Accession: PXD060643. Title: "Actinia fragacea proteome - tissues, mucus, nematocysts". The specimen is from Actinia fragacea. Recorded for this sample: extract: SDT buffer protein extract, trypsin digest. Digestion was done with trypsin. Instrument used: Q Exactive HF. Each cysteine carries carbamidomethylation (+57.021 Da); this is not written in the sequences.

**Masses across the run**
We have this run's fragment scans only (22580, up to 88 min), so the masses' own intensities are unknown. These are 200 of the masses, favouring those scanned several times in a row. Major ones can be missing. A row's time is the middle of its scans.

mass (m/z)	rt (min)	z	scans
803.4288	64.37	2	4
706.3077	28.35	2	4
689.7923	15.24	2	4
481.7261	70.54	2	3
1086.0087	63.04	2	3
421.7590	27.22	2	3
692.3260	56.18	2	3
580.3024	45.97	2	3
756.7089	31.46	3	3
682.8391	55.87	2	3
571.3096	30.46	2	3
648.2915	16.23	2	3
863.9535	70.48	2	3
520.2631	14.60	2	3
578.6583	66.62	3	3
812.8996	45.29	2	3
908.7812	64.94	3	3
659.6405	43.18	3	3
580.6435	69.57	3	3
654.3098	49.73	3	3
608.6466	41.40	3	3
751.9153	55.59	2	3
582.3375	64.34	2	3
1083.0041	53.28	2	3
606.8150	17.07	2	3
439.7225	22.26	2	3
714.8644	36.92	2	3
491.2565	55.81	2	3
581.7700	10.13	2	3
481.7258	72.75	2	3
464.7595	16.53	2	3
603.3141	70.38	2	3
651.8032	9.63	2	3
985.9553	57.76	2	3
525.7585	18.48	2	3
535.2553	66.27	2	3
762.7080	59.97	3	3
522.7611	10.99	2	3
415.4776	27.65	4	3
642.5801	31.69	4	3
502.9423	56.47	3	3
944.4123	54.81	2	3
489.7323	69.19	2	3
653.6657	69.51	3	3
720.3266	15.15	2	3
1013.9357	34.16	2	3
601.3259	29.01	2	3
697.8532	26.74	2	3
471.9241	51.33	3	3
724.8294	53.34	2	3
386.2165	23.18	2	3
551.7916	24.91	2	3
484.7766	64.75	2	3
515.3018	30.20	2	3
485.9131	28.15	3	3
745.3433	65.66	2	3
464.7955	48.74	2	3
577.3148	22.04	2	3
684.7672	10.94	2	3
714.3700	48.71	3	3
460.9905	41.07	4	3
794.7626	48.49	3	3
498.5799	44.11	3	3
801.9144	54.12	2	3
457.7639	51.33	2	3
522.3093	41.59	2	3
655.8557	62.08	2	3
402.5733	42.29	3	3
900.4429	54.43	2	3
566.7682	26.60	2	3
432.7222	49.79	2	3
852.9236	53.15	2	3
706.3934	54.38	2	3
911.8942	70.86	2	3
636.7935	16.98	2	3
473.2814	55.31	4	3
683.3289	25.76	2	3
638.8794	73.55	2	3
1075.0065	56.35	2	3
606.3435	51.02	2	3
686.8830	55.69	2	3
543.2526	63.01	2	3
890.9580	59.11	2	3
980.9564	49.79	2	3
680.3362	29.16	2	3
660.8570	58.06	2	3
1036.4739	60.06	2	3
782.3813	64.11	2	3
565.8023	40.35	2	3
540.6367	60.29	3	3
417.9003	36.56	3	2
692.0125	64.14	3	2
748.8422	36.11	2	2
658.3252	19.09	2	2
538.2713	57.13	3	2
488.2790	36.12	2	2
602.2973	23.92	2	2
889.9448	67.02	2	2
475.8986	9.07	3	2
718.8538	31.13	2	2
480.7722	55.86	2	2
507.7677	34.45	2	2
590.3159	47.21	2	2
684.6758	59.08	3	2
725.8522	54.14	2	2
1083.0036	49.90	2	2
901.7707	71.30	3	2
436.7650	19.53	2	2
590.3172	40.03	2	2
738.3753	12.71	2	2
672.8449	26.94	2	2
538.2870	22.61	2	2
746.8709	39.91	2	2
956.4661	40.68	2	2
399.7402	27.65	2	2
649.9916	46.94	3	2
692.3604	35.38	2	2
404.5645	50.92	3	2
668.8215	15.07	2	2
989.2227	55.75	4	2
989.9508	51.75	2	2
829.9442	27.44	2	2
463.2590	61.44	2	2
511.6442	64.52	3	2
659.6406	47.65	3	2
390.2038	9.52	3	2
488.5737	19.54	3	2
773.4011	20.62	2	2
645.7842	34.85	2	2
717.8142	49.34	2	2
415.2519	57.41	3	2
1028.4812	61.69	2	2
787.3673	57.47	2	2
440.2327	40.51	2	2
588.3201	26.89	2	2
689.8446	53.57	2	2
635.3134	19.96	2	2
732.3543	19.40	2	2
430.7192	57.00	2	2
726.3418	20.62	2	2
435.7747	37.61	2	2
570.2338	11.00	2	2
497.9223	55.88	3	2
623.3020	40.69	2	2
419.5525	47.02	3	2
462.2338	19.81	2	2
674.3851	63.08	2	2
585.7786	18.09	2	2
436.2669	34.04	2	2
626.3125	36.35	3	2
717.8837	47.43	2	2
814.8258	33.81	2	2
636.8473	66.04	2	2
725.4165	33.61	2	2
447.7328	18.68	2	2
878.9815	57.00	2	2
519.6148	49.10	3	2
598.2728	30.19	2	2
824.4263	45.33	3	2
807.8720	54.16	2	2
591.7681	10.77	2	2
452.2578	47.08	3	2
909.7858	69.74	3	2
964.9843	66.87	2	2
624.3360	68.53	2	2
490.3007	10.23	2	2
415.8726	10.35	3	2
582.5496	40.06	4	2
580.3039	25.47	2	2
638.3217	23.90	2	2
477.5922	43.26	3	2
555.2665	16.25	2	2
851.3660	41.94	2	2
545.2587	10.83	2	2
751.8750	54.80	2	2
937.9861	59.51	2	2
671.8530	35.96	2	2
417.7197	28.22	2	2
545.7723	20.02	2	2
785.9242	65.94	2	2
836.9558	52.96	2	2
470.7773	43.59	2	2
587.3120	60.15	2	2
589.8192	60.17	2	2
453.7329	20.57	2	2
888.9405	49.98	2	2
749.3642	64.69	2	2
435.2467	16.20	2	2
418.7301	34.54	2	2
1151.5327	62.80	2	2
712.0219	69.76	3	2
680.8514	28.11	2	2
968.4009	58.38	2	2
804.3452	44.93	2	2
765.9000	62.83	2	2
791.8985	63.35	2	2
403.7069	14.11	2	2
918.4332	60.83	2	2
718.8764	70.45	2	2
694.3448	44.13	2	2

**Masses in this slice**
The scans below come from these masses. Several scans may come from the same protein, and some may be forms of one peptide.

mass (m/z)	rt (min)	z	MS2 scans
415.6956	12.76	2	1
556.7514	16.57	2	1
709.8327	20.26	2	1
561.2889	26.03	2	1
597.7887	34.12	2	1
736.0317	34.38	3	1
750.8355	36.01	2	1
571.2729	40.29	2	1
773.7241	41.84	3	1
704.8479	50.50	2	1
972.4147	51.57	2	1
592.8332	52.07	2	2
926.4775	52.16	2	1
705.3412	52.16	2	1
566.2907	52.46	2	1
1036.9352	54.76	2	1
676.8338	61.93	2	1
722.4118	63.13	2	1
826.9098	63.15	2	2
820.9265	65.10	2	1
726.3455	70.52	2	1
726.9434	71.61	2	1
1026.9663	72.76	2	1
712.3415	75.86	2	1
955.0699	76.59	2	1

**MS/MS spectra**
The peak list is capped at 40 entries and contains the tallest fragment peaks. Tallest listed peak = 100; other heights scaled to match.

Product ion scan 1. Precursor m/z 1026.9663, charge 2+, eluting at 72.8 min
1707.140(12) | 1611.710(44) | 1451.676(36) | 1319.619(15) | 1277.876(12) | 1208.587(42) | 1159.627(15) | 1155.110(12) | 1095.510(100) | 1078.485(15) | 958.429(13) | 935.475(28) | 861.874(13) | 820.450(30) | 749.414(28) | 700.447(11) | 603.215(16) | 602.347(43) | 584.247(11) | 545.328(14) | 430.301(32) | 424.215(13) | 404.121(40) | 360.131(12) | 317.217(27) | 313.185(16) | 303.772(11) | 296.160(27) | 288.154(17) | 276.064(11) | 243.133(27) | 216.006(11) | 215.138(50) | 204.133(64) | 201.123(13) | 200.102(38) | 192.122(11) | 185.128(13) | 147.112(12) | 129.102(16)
Proposed peptide: EIAQCDQICDAFGDLLGK (0.90)
Fragment matches:
129.10  y1-H2O
147.11  y1
185.13  internal IA
200.10  internal AQ
204.13  y2
215.14  a2
243.13  b2
276.06  internal CD
296.16  b3-H2O
313.19  internal IAQ
317.22  y3
360.13  internal AQC
404.12  internal QCD
424.22  b4-H2O
430.30  y4
545.33  y5
584.25  b5-H2O
602.35  y6
749.41  y7
820.45  y8
861.87  y15-NH3++
935.48  y9
958.43  b8
1078.49  y10-NH3
1095.51  y10
1208.59  y11
1319.62  y12-NH3
1451.68  y13
1611.71  y14

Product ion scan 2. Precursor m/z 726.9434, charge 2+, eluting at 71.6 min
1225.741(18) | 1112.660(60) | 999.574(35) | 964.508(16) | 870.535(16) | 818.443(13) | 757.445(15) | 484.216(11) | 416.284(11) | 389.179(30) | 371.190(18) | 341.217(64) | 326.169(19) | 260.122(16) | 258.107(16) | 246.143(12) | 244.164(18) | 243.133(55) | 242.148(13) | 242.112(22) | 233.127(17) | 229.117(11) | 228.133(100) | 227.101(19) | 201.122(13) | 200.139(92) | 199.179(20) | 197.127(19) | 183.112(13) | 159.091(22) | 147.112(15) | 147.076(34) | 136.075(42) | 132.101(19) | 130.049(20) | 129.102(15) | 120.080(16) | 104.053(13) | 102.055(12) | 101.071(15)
Proposed peptide: NLIIELNNLGVIK (0.99)
Fragment matches:
102.06  immonium E
129.10  y1-H2O
147.11  y1
200.14  a2
228.13  b2
243.13  internal IE
341.22  b3
416.28  y4
757.45  y7
870.54  y8
999.57  y9
1112.66  y10
1225.74  y11

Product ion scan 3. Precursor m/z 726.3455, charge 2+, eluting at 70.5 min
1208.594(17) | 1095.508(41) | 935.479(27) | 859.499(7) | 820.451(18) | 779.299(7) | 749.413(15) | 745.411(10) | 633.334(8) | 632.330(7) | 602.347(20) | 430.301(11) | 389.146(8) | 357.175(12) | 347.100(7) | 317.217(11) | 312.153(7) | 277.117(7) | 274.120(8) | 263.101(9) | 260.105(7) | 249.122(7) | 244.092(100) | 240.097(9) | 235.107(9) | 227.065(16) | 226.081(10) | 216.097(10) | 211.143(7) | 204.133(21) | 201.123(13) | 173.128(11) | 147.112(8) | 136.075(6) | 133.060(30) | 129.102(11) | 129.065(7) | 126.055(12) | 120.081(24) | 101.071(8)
Against scan 1, this peptide measures about 601.24 Da lighter. The peaks in common include scan 1's y3, y4, y6, y7, y8, y9, y10 and y11.
Proposed peptide: DQICDAFGDLLGK (0.99)
Fragment matches:
101.07  immonium Q
120.08  immonium F
129.10  y1-H2O
147.11  y1
204.13  y2
216.10  a2
226.08  b2-H2O
227.07  b2-NH3
244.09  b2
274.12  internal IC
317.22  y3
347.10  internal CDA
357.18  b3
389.15  internal ICD
430.30  y4
602.35  y6
749.41  y7
820.45  y8
935.48  y9
1095.51  y10
1208.59  y11

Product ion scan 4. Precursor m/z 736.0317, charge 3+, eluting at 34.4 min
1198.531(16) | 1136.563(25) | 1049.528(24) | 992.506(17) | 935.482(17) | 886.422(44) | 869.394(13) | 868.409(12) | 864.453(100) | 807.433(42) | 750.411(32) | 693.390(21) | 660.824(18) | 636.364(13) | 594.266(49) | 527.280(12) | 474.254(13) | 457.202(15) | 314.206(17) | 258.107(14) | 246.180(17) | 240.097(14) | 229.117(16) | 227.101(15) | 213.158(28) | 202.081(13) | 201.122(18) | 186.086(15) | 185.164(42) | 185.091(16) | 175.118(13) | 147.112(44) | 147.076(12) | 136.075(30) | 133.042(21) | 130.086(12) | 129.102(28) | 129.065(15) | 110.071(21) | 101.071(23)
Proposed peptide: LVGQEGSSNPTSGGAGGGGGSFVVK (0.99)
Fragment matches:
101.07  immonium Q
129.07  internal GA
129.10  y1-H2O
130.09  y1-NH3
147.11  y1
185.16  a2
186.09  internal GQ
202.08  internal SN
213.16  b2
240.10  internal QE-H2O
246.18  y2
258.11  internal QE
527.28  b5
636.36  y6
693.39  y7
750.41  y8
807.43  y9
864.45  y10
935.48  y11
992.51  y12
1049.53  y13
1136.56  y14

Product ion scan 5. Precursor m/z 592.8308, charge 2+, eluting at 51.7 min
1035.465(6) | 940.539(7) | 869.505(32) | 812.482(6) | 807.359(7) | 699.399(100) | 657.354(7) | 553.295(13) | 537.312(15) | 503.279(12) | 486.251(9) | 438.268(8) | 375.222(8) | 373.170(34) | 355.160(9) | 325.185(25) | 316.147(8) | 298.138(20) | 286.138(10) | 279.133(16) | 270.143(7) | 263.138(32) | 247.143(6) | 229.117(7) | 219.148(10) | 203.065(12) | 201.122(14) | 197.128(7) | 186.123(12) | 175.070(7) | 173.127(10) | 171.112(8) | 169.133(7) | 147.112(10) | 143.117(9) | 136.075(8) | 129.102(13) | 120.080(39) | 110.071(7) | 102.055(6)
Proposed peptide: DSIGIPVQLDK (0.99)
Fragment matches:
129.10  y1-H2O
143.12  internal IG-CO
147.11  y1
169.13  internal PV-CO
171.11  internal IG
173.13  internal SI-CO
175.07  a2
197.13  internal PV
201.12  internal SI
203.07  b2
229.12  internal LD
298.14  b3-H2O
316.15  b3
325.19  internal PVQ
355.16  b4-H2O
373.17  b4
375.22  y3
438.27  internal IPVQ
486.25  b5
503.28  y4
553.30  internal PVQLD
699.40  y6
812.48  y7
869.51  y8

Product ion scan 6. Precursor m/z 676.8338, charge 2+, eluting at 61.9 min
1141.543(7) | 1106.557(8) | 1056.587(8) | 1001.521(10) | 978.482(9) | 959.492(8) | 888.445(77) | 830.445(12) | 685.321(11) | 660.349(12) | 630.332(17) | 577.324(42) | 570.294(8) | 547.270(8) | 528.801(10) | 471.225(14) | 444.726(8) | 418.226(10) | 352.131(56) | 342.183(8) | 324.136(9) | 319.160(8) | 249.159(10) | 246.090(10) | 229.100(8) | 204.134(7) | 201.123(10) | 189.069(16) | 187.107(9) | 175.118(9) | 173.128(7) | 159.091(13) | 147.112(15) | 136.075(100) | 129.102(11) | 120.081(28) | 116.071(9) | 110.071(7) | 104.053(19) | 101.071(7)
Proposed peptide: MGYLPMLEVDGK (0.99)
Fragment matches:
104.05  immonium M
129.10  y1-H2O
136.08  immonium Y
147.11  y1
187.11  y2-NH3
189.07  b2
204.13  y2
229.10  internal PM
319.16  y3
324.14  a3
342.18  internal LPM
352.13  b3
418.23  y4
444.73  y8++
471.23  internal PMLE
547.27  y5
570.29  internal PMLEV
660.35  y6
685.32  internal PMLEVD
888.45  y8
1001.52  y9

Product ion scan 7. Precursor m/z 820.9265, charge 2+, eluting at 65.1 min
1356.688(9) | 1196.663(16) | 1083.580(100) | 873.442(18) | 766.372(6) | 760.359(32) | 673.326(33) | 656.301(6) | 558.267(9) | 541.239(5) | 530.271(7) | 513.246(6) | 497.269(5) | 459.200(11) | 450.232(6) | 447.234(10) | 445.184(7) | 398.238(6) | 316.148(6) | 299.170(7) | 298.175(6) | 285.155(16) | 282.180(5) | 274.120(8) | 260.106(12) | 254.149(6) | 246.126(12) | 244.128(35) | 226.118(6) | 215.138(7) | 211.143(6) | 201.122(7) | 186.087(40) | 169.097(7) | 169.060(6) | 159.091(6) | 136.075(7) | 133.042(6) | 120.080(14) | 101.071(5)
Proposed peptide: unidentified

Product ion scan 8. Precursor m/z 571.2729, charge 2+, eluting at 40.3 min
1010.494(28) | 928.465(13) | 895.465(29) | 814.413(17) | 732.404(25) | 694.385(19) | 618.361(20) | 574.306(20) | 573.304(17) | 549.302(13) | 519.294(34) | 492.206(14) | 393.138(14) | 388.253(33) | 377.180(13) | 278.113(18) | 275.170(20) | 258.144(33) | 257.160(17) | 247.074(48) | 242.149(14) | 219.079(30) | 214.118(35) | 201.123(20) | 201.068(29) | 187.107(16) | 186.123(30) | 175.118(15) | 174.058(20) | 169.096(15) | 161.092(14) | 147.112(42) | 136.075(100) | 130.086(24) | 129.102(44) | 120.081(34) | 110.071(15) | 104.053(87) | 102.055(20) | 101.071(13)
Proposed peptide: MDYNVMLQK (0.99)
Fragment matches:
101.07  immonium Q
104.05  immonium M
129.10  y1-H2O
130.09  y1-NH3
136.08  immonium Y
147.11  y1
186.12  internal NV-CO
214.12  internal NV
219.08  a2
242.15  internal LQ
247.07  b2
257.16  y2-H2O
258.14  y2-NH3
275.17  y2
278.11  internal YN
377.18  internal YNV
388.25  y3
393.14  internal DYN
492.21  internal DYNV
519.29  y4
618.36  y5
732.40  y6
895.47  y7
1010.49  y8

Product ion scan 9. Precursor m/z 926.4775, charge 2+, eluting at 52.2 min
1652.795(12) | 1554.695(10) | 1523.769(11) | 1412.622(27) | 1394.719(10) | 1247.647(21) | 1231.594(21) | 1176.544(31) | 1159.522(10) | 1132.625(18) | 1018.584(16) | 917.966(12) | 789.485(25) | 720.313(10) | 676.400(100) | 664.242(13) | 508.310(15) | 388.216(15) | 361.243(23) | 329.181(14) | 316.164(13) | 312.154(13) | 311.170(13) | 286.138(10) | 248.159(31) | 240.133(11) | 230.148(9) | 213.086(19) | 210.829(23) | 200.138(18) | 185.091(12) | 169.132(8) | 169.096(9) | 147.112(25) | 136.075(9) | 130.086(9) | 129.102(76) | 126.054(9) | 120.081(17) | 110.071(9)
Proposed peptide: AKEEFDNTQLPAFLTK (0.99)
Fragment matches:
120.08  immonium F
129.10  y1-H2O
130.09  y1-NH3
147.11  y1
169.10  internal PA
200.14  b2
230.15  y2-H2O
248.16  y2
311.17  b3-H2O
312.15  b3-NH3
316.16  internal PAF
329.18  b3
361.24  y3
508.31  y4
676.40  y6
720.31  b6
789.49  y7
917.97  precursor-NH3++
1018.58  y9
1132.63  y10
1159.52  b10-NH3
1176.54  b10
1247.65  y11
1394.72  y12
1523.77  y13
1652.80  y14

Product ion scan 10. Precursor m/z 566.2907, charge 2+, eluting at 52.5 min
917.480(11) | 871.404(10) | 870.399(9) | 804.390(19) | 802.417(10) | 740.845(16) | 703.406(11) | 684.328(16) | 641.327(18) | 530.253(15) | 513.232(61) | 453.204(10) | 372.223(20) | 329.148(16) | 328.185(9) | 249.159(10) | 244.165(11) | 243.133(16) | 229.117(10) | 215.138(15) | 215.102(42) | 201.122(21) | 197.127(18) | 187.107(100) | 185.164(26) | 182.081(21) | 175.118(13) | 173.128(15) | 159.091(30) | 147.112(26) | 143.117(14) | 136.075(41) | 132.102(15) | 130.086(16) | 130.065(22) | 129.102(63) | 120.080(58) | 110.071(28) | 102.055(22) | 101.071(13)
Proposed peptide: DVIYKPSFY (0.99)
Fragment matches:
120.08  immonium F
136.08  immonium Y
182.08  y1
187.11  a2
215.10  b2
328.19  b3
329.15  y2
513.23  y4
641.33  y5
804.39  y6
917.48  y7

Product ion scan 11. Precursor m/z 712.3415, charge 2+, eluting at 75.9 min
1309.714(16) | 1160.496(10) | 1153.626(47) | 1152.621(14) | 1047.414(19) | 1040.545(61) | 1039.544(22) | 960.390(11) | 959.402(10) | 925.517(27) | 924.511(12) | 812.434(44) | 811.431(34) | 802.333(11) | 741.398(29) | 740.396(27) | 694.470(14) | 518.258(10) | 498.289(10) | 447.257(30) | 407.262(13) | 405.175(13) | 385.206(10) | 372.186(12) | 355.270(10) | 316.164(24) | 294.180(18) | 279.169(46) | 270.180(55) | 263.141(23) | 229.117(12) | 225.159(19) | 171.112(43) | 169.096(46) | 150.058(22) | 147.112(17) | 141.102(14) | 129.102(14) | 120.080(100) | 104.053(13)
Proposed peptide: EEFDNTQLPAFL (0.60); else something else (0.40)
Fragment matches:
120.08  immonium F
279.17  y2
316.16  internal PAF
447.26  y4
959.40  b8-H2O
960.39  b8-NH3

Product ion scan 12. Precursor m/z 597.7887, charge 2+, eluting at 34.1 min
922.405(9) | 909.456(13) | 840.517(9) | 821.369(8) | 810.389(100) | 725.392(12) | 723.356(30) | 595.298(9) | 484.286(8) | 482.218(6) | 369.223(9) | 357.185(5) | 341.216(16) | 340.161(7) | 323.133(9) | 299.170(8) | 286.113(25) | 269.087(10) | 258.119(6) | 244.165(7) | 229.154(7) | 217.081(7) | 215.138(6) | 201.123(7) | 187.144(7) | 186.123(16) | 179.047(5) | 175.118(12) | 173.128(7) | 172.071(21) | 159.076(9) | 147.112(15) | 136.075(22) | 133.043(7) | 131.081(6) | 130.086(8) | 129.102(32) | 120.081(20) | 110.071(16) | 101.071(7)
Proposed peptide: GNNVSGALCFR (0.99)
Fragment matches:
120.08  immonium F
133.04  immonium C(cam)
172.07  b2
175.12  y1
258.12  a3
269.09  b3-NH3
286.11  b3
482.22  y3
595.30  y4
723.36  y6
810.39  y7
909.46  y8

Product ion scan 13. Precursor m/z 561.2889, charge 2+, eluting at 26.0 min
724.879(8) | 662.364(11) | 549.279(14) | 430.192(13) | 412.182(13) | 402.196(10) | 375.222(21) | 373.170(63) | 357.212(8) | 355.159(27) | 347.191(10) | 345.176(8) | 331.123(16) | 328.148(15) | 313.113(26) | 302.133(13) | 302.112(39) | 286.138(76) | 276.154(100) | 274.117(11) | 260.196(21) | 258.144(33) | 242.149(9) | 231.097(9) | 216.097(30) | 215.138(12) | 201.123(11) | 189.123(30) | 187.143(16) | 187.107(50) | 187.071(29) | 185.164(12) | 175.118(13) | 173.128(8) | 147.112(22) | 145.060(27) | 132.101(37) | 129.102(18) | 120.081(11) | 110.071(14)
Proposed peptide: unknown

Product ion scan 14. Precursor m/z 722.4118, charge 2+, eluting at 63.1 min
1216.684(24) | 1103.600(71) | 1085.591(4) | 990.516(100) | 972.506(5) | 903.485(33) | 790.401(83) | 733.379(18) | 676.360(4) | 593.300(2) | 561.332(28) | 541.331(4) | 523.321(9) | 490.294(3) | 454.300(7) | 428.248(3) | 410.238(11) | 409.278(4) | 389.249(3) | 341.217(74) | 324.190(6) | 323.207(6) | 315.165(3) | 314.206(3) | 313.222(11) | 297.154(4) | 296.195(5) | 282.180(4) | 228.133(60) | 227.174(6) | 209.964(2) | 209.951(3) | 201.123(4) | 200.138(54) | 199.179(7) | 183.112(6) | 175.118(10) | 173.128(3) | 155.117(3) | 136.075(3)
Proposed peptide: NLLLSLGGDATTLR (0.99)
Fragment matches:
173.13  internal LS-CO
175.12  y1
183.11  internal LS-H2O
199.18  internal LL-CO
200.14  a2
201.12  internal LS
227.17  internal LL
228.13  b2
296.20  internal LLS-H2O
313.22  a3
314.21  internal LLS
315.17  internal SLGG
323.21  b3-H2O
324.19  b3-NH3
341.22  b3
389.25  y3
454.30  b4
490.29  y4
523.32  b5-H2O
541.33  b5
561.33  y5
676.36  y6
733.38  y7
790.40  y8
903.49  y9
972.51  y10-H2O
990.52  y10
1085.59  y11-H2O
1103.60  y11
1216.68  y12

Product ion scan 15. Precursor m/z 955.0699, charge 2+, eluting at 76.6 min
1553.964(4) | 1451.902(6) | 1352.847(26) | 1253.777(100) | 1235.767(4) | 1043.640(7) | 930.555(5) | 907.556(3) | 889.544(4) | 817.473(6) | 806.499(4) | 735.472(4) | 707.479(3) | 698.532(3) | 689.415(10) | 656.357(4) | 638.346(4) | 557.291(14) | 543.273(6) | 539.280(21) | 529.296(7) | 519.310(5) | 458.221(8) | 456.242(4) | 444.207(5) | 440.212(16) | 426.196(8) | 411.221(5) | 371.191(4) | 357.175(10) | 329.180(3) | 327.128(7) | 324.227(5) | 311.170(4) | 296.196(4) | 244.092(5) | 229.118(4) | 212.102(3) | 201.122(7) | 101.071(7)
Proposed peptide: LDQTVVPILLQGLATLSK (0.99)
Fragment matches:
101.07  immonium Q
201.12  a2
229.12  b2
244.09  internal DQ
296.20  internal VVP
324.23  internal PIL
329.18  a3
357.18  b3
440.21  b4-H2O
444.21  internal DQTV
458.22  b4
519.31  y5
529.30  a5
539.28  b5-H2O
557.29  b5
638.35  b6-H2O
656.36  b6
689.42  y7
817.47  y8
930.56  y9
1043.64  y10
1235.77  y12-H2O
1253.78  y12
1352.85  y13
1451.90  y14

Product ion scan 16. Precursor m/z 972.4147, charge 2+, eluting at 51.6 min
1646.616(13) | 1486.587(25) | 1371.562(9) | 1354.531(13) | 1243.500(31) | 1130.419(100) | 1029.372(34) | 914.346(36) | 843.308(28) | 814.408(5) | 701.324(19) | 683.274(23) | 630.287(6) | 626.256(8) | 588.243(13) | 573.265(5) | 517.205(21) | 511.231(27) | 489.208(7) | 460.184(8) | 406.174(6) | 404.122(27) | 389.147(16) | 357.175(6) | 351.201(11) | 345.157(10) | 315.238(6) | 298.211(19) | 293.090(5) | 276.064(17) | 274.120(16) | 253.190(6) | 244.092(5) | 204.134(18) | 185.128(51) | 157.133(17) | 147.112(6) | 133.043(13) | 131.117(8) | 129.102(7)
Proposed peptide: IALCDQITDACGDCFGK (0.99)
Fragment matches:
129.10  y1-H2O
133.04  immonium C(cam)
147.11  y1
157.13  a2
185.13  b2
204.13  y2
244.09  internal DQ
274.12  internal LC
276.06  internal CD
298.21  b3
345.16  internal ALC
351.20  y3
357.18  internal DQI
389.15  internal LCD
404.12  internal CDQ
460.18  internal ALCD
511.23  y4
517.21  internal LCDQ
573.27  b5
626.26  y5
683.27  y6
701.32  b6
814.41  b7
843.31  y7
914.35  y8
1029.37  y9
1130.42  y10
1243.50  y11
1354.53  y12-NH3
1371.56  y12
1486.59  y13
1646.62  y14

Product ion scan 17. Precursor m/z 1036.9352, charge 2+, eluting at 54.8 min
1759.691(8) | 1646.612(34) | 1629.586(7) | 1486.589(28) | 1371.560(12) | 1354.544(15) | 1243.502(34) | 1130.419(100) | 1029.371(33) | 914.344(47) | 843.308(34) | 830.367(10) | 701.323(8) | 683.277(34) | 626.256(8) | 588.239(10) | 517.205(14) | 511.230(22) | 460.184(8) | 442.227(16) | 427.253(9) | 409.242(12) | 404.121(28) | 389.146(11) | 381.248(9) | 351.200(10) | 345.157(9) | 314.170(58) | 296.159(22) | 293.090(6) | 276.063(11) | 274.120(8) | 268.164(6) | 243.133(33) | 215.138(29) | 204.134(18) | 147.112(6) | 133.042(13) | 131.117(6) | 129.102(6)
Relative to scan 16, this peptide measures about 129.04 Da heavier. Recurring here: that scan's y7, y8, y9, y10, y11, y12, y13 and y14. Moved by the same mass: scan 16's b2 to 314.17 (b3 here), b3 to 427.25 (b4 here), b6 to 830.37 (b7 here).
Proposed peptide: EIALCDQITDACGDCFGK (0.99)
Fragment matches:
129.10  y1-H2O
133.04  immonium C(cam)
147.11  y1
204.13  y2
215.14  a2
243.13  b2
274.12  internal LC
276.06  internal CD
296.16  b3-H2O
314.17  b3
345.16  internal ALC
351.20  y3
389.15  internal LCD
404.12  internal CDQ
409.24  b4-H2O
427.25  b4
460.18  internal ALCD
511.23  y4
517.21  internal LCDQ
626.26  y5
683.28  y6
830.37  b7
843.31  y7
914.34  y8
1029.37  y9
1130.42  y10
1243.50  y11
1354.54  y12-NH3
1371.56  y12
1486.59  y13
1629.59  y14-NH3
1646.61  y14
1759.69  y15

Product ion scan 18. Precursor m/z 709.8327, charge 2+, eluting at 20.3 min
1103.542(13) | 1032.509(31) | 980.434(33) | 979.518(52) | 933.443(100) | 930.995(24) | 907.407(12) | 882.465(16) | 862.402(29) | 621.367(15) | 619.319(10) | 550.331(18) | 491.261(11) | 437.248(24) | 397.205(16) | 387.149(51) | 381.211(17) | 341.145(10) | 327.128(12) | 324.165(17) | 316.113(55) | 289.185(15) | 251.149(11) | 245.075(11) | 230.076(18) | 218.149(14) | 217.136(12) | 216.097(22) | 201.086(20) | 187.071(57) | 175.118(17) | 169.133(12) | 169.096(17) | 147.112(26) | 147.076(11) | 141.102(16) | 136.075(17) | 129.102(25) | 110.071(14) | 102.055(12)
Proposed peptide: ADEAVANEQAMAAK (0.99)
Fragment matches:
102.06  immonium E
129.10  y1-H2O
147.11  y1
187.07  b2
201.09  internal EA
218.15  y2
245.08  internal DE
289.19  y3
316.11  b3
387.15  b4
491.26  y5
619.32  y6
862.40  y8
933.44  y9
1032.51  y10
1103.54  y11

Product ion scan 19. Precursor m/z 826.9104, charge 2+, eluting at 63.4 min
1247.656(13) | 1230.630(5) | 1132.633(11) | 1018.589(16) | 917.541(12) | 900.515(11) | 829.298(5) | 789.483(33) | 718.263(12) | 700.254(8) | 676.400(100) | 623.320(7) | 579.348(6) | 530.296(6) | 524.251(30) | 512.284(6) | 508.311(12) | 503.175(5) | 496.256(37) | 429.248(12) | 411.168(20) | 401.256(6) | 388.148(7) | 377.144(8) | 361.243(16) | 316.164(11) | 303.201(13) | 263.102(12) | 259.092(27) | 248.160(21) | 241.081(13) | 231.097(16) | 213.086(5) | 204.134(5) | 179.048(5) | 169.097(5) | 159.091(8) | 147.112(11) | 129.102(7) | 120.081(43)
Relative to scan 9, this peptide measures about 199.13 Da lighter. Shared peaks include that scan's y2, y3, y4, y6, y7, y9, y10 and y11.
Proposed peptide: EEFDNTQLPAFLTK (0.99)
Fragment matches:
120.08  immonium F
129.10  y1-H2O
147.11  y1
169.10  internal PA
231.10  a2
241.08  b2-H2O
248.16  y2
259.09  b2
263.10  internal FD
316.16  internal PAF
361.24  y3
377.14  internal FDN
388.15  b3-H2O
429.25  internal LPAF
503.18  b4-H2O
508.31  y4
530.30  internal PAFLT
579.35  y5
676.40  y6
718.26  b6-H2O
789.48  y7
900.52  y8-NH3
917.54  y8
1018.59  y9
1132.63  y10
1230.63  y11-NH3
1247.66  y11

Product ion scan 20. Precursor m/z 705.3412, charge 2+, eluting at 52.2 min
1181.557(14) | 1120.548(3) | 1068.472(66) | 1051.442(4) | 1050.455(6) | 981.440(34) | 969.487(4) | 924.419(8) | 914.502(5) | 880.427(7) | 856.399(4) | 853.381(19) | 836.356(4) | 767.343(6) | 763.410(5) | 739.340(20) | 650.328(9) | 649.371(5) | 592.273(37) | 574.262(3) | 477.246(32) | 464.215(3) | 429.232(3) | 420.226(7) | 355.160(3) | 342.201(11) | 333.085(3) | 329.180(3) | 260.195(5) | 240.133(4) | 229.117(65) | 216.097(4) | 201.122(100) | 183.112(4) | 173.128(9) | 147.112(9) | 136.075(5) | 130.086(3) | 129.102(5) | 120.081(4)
Proposed peptide: DIISGANFN[Deamidated]GCLK (0.99)
Fragment matches:
120.08  immonium F
129.10  y1-H2O
130.09  y1-NH3
147.11  y1
201.12  a2
216.10  internal SGA
229.12  b2
260.20  y2
329.18  internal ISGA
333.09  internal N[Deamidated]GC
342.20  b3
420.23  y3
429.23  b4
477.25  y4
592.27  y5
739.34  y6
836.36  y7-NH3
853.38  y7
924.42  y8
981.44  y9
1050.46  y10-H2O
1051.44  y10-NH3
1068.47  y10
1181.56  y11

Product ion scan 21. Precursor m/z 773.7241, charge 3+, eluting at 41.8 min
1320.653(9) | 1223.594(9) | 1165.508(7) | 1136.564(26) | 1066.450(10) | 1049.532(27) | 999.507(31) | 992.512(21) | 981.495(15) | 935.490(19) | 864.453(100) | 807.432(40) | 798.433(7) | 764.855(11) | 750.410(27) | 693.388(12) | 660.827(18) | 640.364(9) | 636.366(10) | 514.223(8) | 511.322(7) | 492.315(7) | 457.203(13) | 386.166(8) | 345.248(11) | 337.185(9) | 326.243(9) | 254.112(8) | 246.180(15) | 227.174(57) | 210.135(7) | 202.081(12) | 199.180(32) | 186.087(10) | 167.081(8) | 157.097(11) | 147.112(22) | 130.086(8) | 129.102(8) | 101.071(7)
Relative to scan 4, the neutral mass is about 113.08 Da heavier. Shared peaks include that scan's y7, y8, y9, y10, y11, y12, y13 and y14. Moved by the same mass: that scan's b2 to 326.24 (b3 here), b5 to 640.36 (b6 here).
Proposed peptide: ILVGQEGSSNPTSGGAGGGGGSFVVK (0.99)
Fragment matches:
101.07  immonium Q
129.10  y1-H2O
130.09  y1-NH3
147.11  y1
157.10  internal VG
186.09  internal GQ
199.18  a2
202.08  internal SN
227.17  b2
246.18  y2
326.24  b3
345.25  y3
386.17  internal SSNP
492.32  y4
511.32  b5
636.37  y6
640.36  b6
693.39  y7
750.41  y8
807.43  y9
864.45  y10
935.49  y11
992.51  y12
1049.53  y13
1136.56  y14

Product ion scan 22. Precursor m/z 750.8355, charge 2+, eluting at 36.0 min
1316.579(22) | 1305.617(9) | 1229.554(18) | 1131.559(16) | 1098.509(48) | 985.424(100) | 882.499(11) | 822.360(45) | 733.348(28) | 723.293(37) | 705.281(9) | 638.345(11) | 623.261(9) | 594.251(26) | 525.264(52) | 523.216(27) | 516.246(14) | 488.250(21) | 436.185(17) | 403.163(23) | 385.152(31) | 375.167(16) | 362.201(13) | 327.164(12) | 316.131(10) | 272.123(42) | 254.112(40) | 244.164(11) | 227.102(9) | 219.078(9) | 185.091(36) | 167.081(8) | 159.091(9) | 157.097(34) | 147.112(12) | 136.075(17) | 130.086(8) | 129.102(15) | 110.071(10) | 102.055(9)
Proposed peptide: SPSMIYVEASCEK (0.99)
Fragment matches:
102.06  immonium E
129.10  y1-H2O
130.09  y1-NH3
136.08  immonium Y
147.11  y1
157.10  a2
167.08  b2-H2O
185.09  b2
219.08  internal SM
254.11  b3-H2O
272.12  b3
316.13  internal PSM
375.17  a4
385.15  b4-H2O
403.16  b4
436.19  y3
488.25  a5
516.25  b5
523.22  y4
594.25  y5
705.28  y6-H2O
723.29  y6
822.36  y7
985.42  y8
1098.51  y9
1229.55  y10
1316.58  y11

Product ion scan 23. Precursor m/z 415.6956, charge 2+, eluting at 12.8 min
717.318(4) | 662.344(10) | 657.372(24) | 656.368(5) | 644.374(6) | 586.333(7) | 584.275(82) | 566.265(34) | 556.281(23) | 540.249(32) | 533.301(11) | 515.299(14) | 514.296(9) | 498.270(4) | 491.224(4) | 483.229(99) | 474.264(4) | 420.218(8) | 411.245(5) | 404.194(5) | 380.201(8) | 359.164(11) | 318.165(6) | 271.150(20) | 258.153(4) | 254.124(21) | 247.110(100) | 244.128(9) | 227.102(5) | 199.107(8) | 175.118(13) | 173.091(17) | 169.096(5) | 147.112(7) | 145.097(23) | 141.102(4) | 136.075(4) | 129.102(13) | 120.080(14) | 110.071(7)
Proposed peptide: NRPDTPM (0.75); else something else (0.25)
Fragment matches:
199.11  internal TP
247.11  y2
254.12  b2-NH3
271.15  b2
483.23  b4
556.28  a5
566.27  b5-H2O
584.28  b5

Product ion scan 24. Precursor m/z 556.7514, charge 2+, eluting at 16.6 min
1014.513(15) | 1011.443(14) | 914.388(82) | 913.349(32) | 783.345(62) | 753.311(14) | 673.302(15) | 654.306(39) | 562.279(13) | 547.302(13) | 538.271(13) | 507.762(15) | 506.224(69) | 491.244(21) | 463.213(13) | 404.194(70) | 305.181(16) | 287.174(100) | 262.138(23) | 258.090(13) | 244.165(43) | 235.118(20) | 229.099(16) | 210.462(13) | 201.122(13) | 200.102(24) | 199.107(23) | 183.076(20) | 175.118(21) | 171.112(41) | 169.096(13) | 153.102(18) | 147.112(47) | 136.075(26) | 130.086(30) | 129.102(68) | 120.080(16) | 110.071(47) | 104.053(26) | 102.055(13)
Proposed peptide: TPMEYGEGTK (0.99)
Fragment matches:
102.06  immonium E
104.05  immonium M
129.10  y1-H2O
130.09  y1-NH3
136.08  immonium Y
147.11  y1
171.11  a2
199.11  b2
229.10  internal PM
305.18  y3
491.24  y5
506.22  y9++
654.31  y6
783.35  y7
914.39  y8
1011.44  y9

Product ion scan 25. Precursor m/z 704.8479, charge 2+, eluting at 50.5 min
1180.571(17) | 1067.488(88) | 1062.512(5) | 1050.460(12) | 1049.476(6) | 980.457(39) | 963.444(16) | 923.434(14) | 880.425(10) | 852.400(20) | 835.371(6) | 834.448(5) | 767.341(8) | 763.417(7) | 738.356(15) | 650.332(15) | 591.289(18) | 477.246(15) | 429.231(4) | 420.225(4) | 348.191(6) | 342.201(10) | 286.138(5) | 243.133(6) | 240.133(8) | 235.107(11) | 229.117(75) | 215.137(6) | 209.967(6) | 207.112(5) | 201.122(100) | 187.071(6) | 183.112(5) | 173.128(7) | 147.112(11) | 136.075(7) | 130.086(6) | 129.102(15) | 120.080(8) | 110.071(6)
Compared with scan 20, the neutral mass is about 0.99 Da lighter. Shared peaks include scan 20's b2, b3, b4, y1, y3 and y4. Moved by the same mass: that scan's y5 to 591.29, y6 to 738.36, y7 to 852.40, y8 to 923.43, y9 to 980.46.
Proposed peptide: DIISGANFNGCLK (0.99)
Fragment matches:
120.08  immonium F
129.10  y1-H2O
130.09  y1-NH3
147.11  y1
201.12  a2
229.12  b2
342.20  b3
420.23  y3
429.23  b4
477.25  y4
591.29  y5
738.36  y6
835.37  y7-NH3
852.40  y7
923.43  y8
980.46  y9
1049.48  y10-H2O
1050.46  y10-NH3
1067.49  y10
1180.57  y11
Apparently also in the isolation window: ADAPHFQIIGNDAITDSTVK (3+, m/z 705.02): b2 187.07, y6 650.33, y7 763.42, b7 767.34, y8 834.45, b8 880.43

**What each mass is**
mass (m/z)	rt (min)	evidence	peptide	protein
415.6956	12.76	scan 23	NRPDTPM (uncertain)	Uncharacterized protein LOC116290139 (A0A6P8H980), if the peptide is right
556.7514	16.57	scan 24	TPMEYGEGTK	RING-type E3 ubiquitin transferase (A0A6P8IFH1)
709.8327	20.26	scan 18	ADEAVANEQAMAAK	Dynein axonemal heavy chain 7 (A0A6P8HD79)
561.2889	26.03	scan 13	unassigned	-
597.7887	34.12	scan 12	GNNVSGALCFR	Acetyl-coenzyme A synthetase (A0A6P8H1G6)
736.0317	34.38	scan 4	LVGQEGSSNPTSGGAGGGGGSFVVK	Uncharacterized protein LOC116295397 (A0A6P8HUT3)
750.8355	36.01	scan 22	SPSMIYVEASCEK	Uncharacterized protein LOC116295397 (A0A6P8HUT3)
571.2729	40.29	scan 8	MDYNVMLQK	EGF and laminin G domain-containing protein-like (A0A6P8HRT5)
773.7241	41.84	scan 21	ILVGQEGSSNPTSGGAGGGGGSFVVK	Uncharacterized protein LOC116295397 (A0A6P8HUT3)
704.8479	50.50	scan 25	DIISGANFNGCLK	EGF and laminin G domain-containing protein-like (A0A6P8HRT5)
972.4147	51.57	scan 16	IALCDQITDACGDCFGK	Uncharacterized protein LOC116290139 (A0A6P8H980)
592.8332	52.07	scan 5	DSIGIPVQLDK	Uncharacterized protein LOC116295397 (A0A6P8HUT3)
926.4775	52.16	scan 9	AKEEFDNTQLPAFLTK	Uncharacterized protein LOC116290139 (A0A6P8H980)
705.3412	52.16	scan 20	DIISGANFN[Deamidated]GCLK	EGF and laminin G domain-containing protein-like (A0A6P8HRT5)
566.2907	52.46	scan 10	DVIYKPSFY	EGF and laminin G domain-containing protein-like (A0A6P8HRT5)
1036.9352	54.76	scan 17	EIALCDQITDACGDCFGK	Uncharacterized protein LOC116290139 (A0A6P8H980)
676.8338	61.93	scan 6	MGYLPMLEVDGK	Uncharacterized protein LOC116290139 (A0A6P8H980)
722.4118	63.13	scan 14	NLLLSLGGDATTLR	EGF and laminin G domain-containing protein-like (A0A6P8HRT5)
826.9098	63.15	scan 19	EEFDNTQLPAFLTK	Uncharacterized protein LOC116290139 (A0A6P8H980)
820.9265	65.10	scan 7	unassigned	-
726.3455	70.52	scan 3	DQICDAFGDLLGK	Uncharacterized protein LOC116290139 (A0A6P8H980)
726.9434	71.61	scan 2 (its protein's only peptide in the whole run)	NLIIELNNLGVIK	Synembryn-A-like (A0A6P8I1D7) (rests on one peptide)
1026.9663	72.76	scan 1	EIAQCDQICDAFGDLLGK	Uncharacterized protein LOC116290139 (A0A6P8H980)
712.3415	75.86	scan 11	EEFDNTQLPAFL (uncertain)	Uncharacterized protein LOC116290139 (A0A6P8H980), if the peptide is right
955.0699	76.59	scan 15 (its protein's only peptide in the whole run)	LDQTVVPILLQGLATLSK	Protein dpy-30 homolog (A0A6P8II37) (rests on one peptide)

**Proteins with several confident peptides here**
- Scans 1, 3, 6, 9, 16, 17 and 19: 7 peptides of Uncharacterized protein LOC116290139 (LOC116290139, A0A6P8H980, Actinia tenebrosa). These scans cover residues 50-61, 86-103, 312-329 and 345-360 of its 430 residues. Scans 11 and 23 may belong here too.
- Scans 4, 5, 21 and 22: 4 peptides of Uncharacterized protein LOC116295397 (LOC116295397, A0A6P8HUT3, Actinia tenebrosa). These scans cover residues 28-38, 212-224 and 340-365 of its 538 residues.
- Scans 8, 10, 14, 20 and 25: 4 peptides of EGF and laminin G domain-containing protein-like (LOC116295432, A0A6P8HRT5, Actinia tenebrosa). These scans cover residues 169-181, 189-202, 479-487 and 502-510 of its 1158 residues.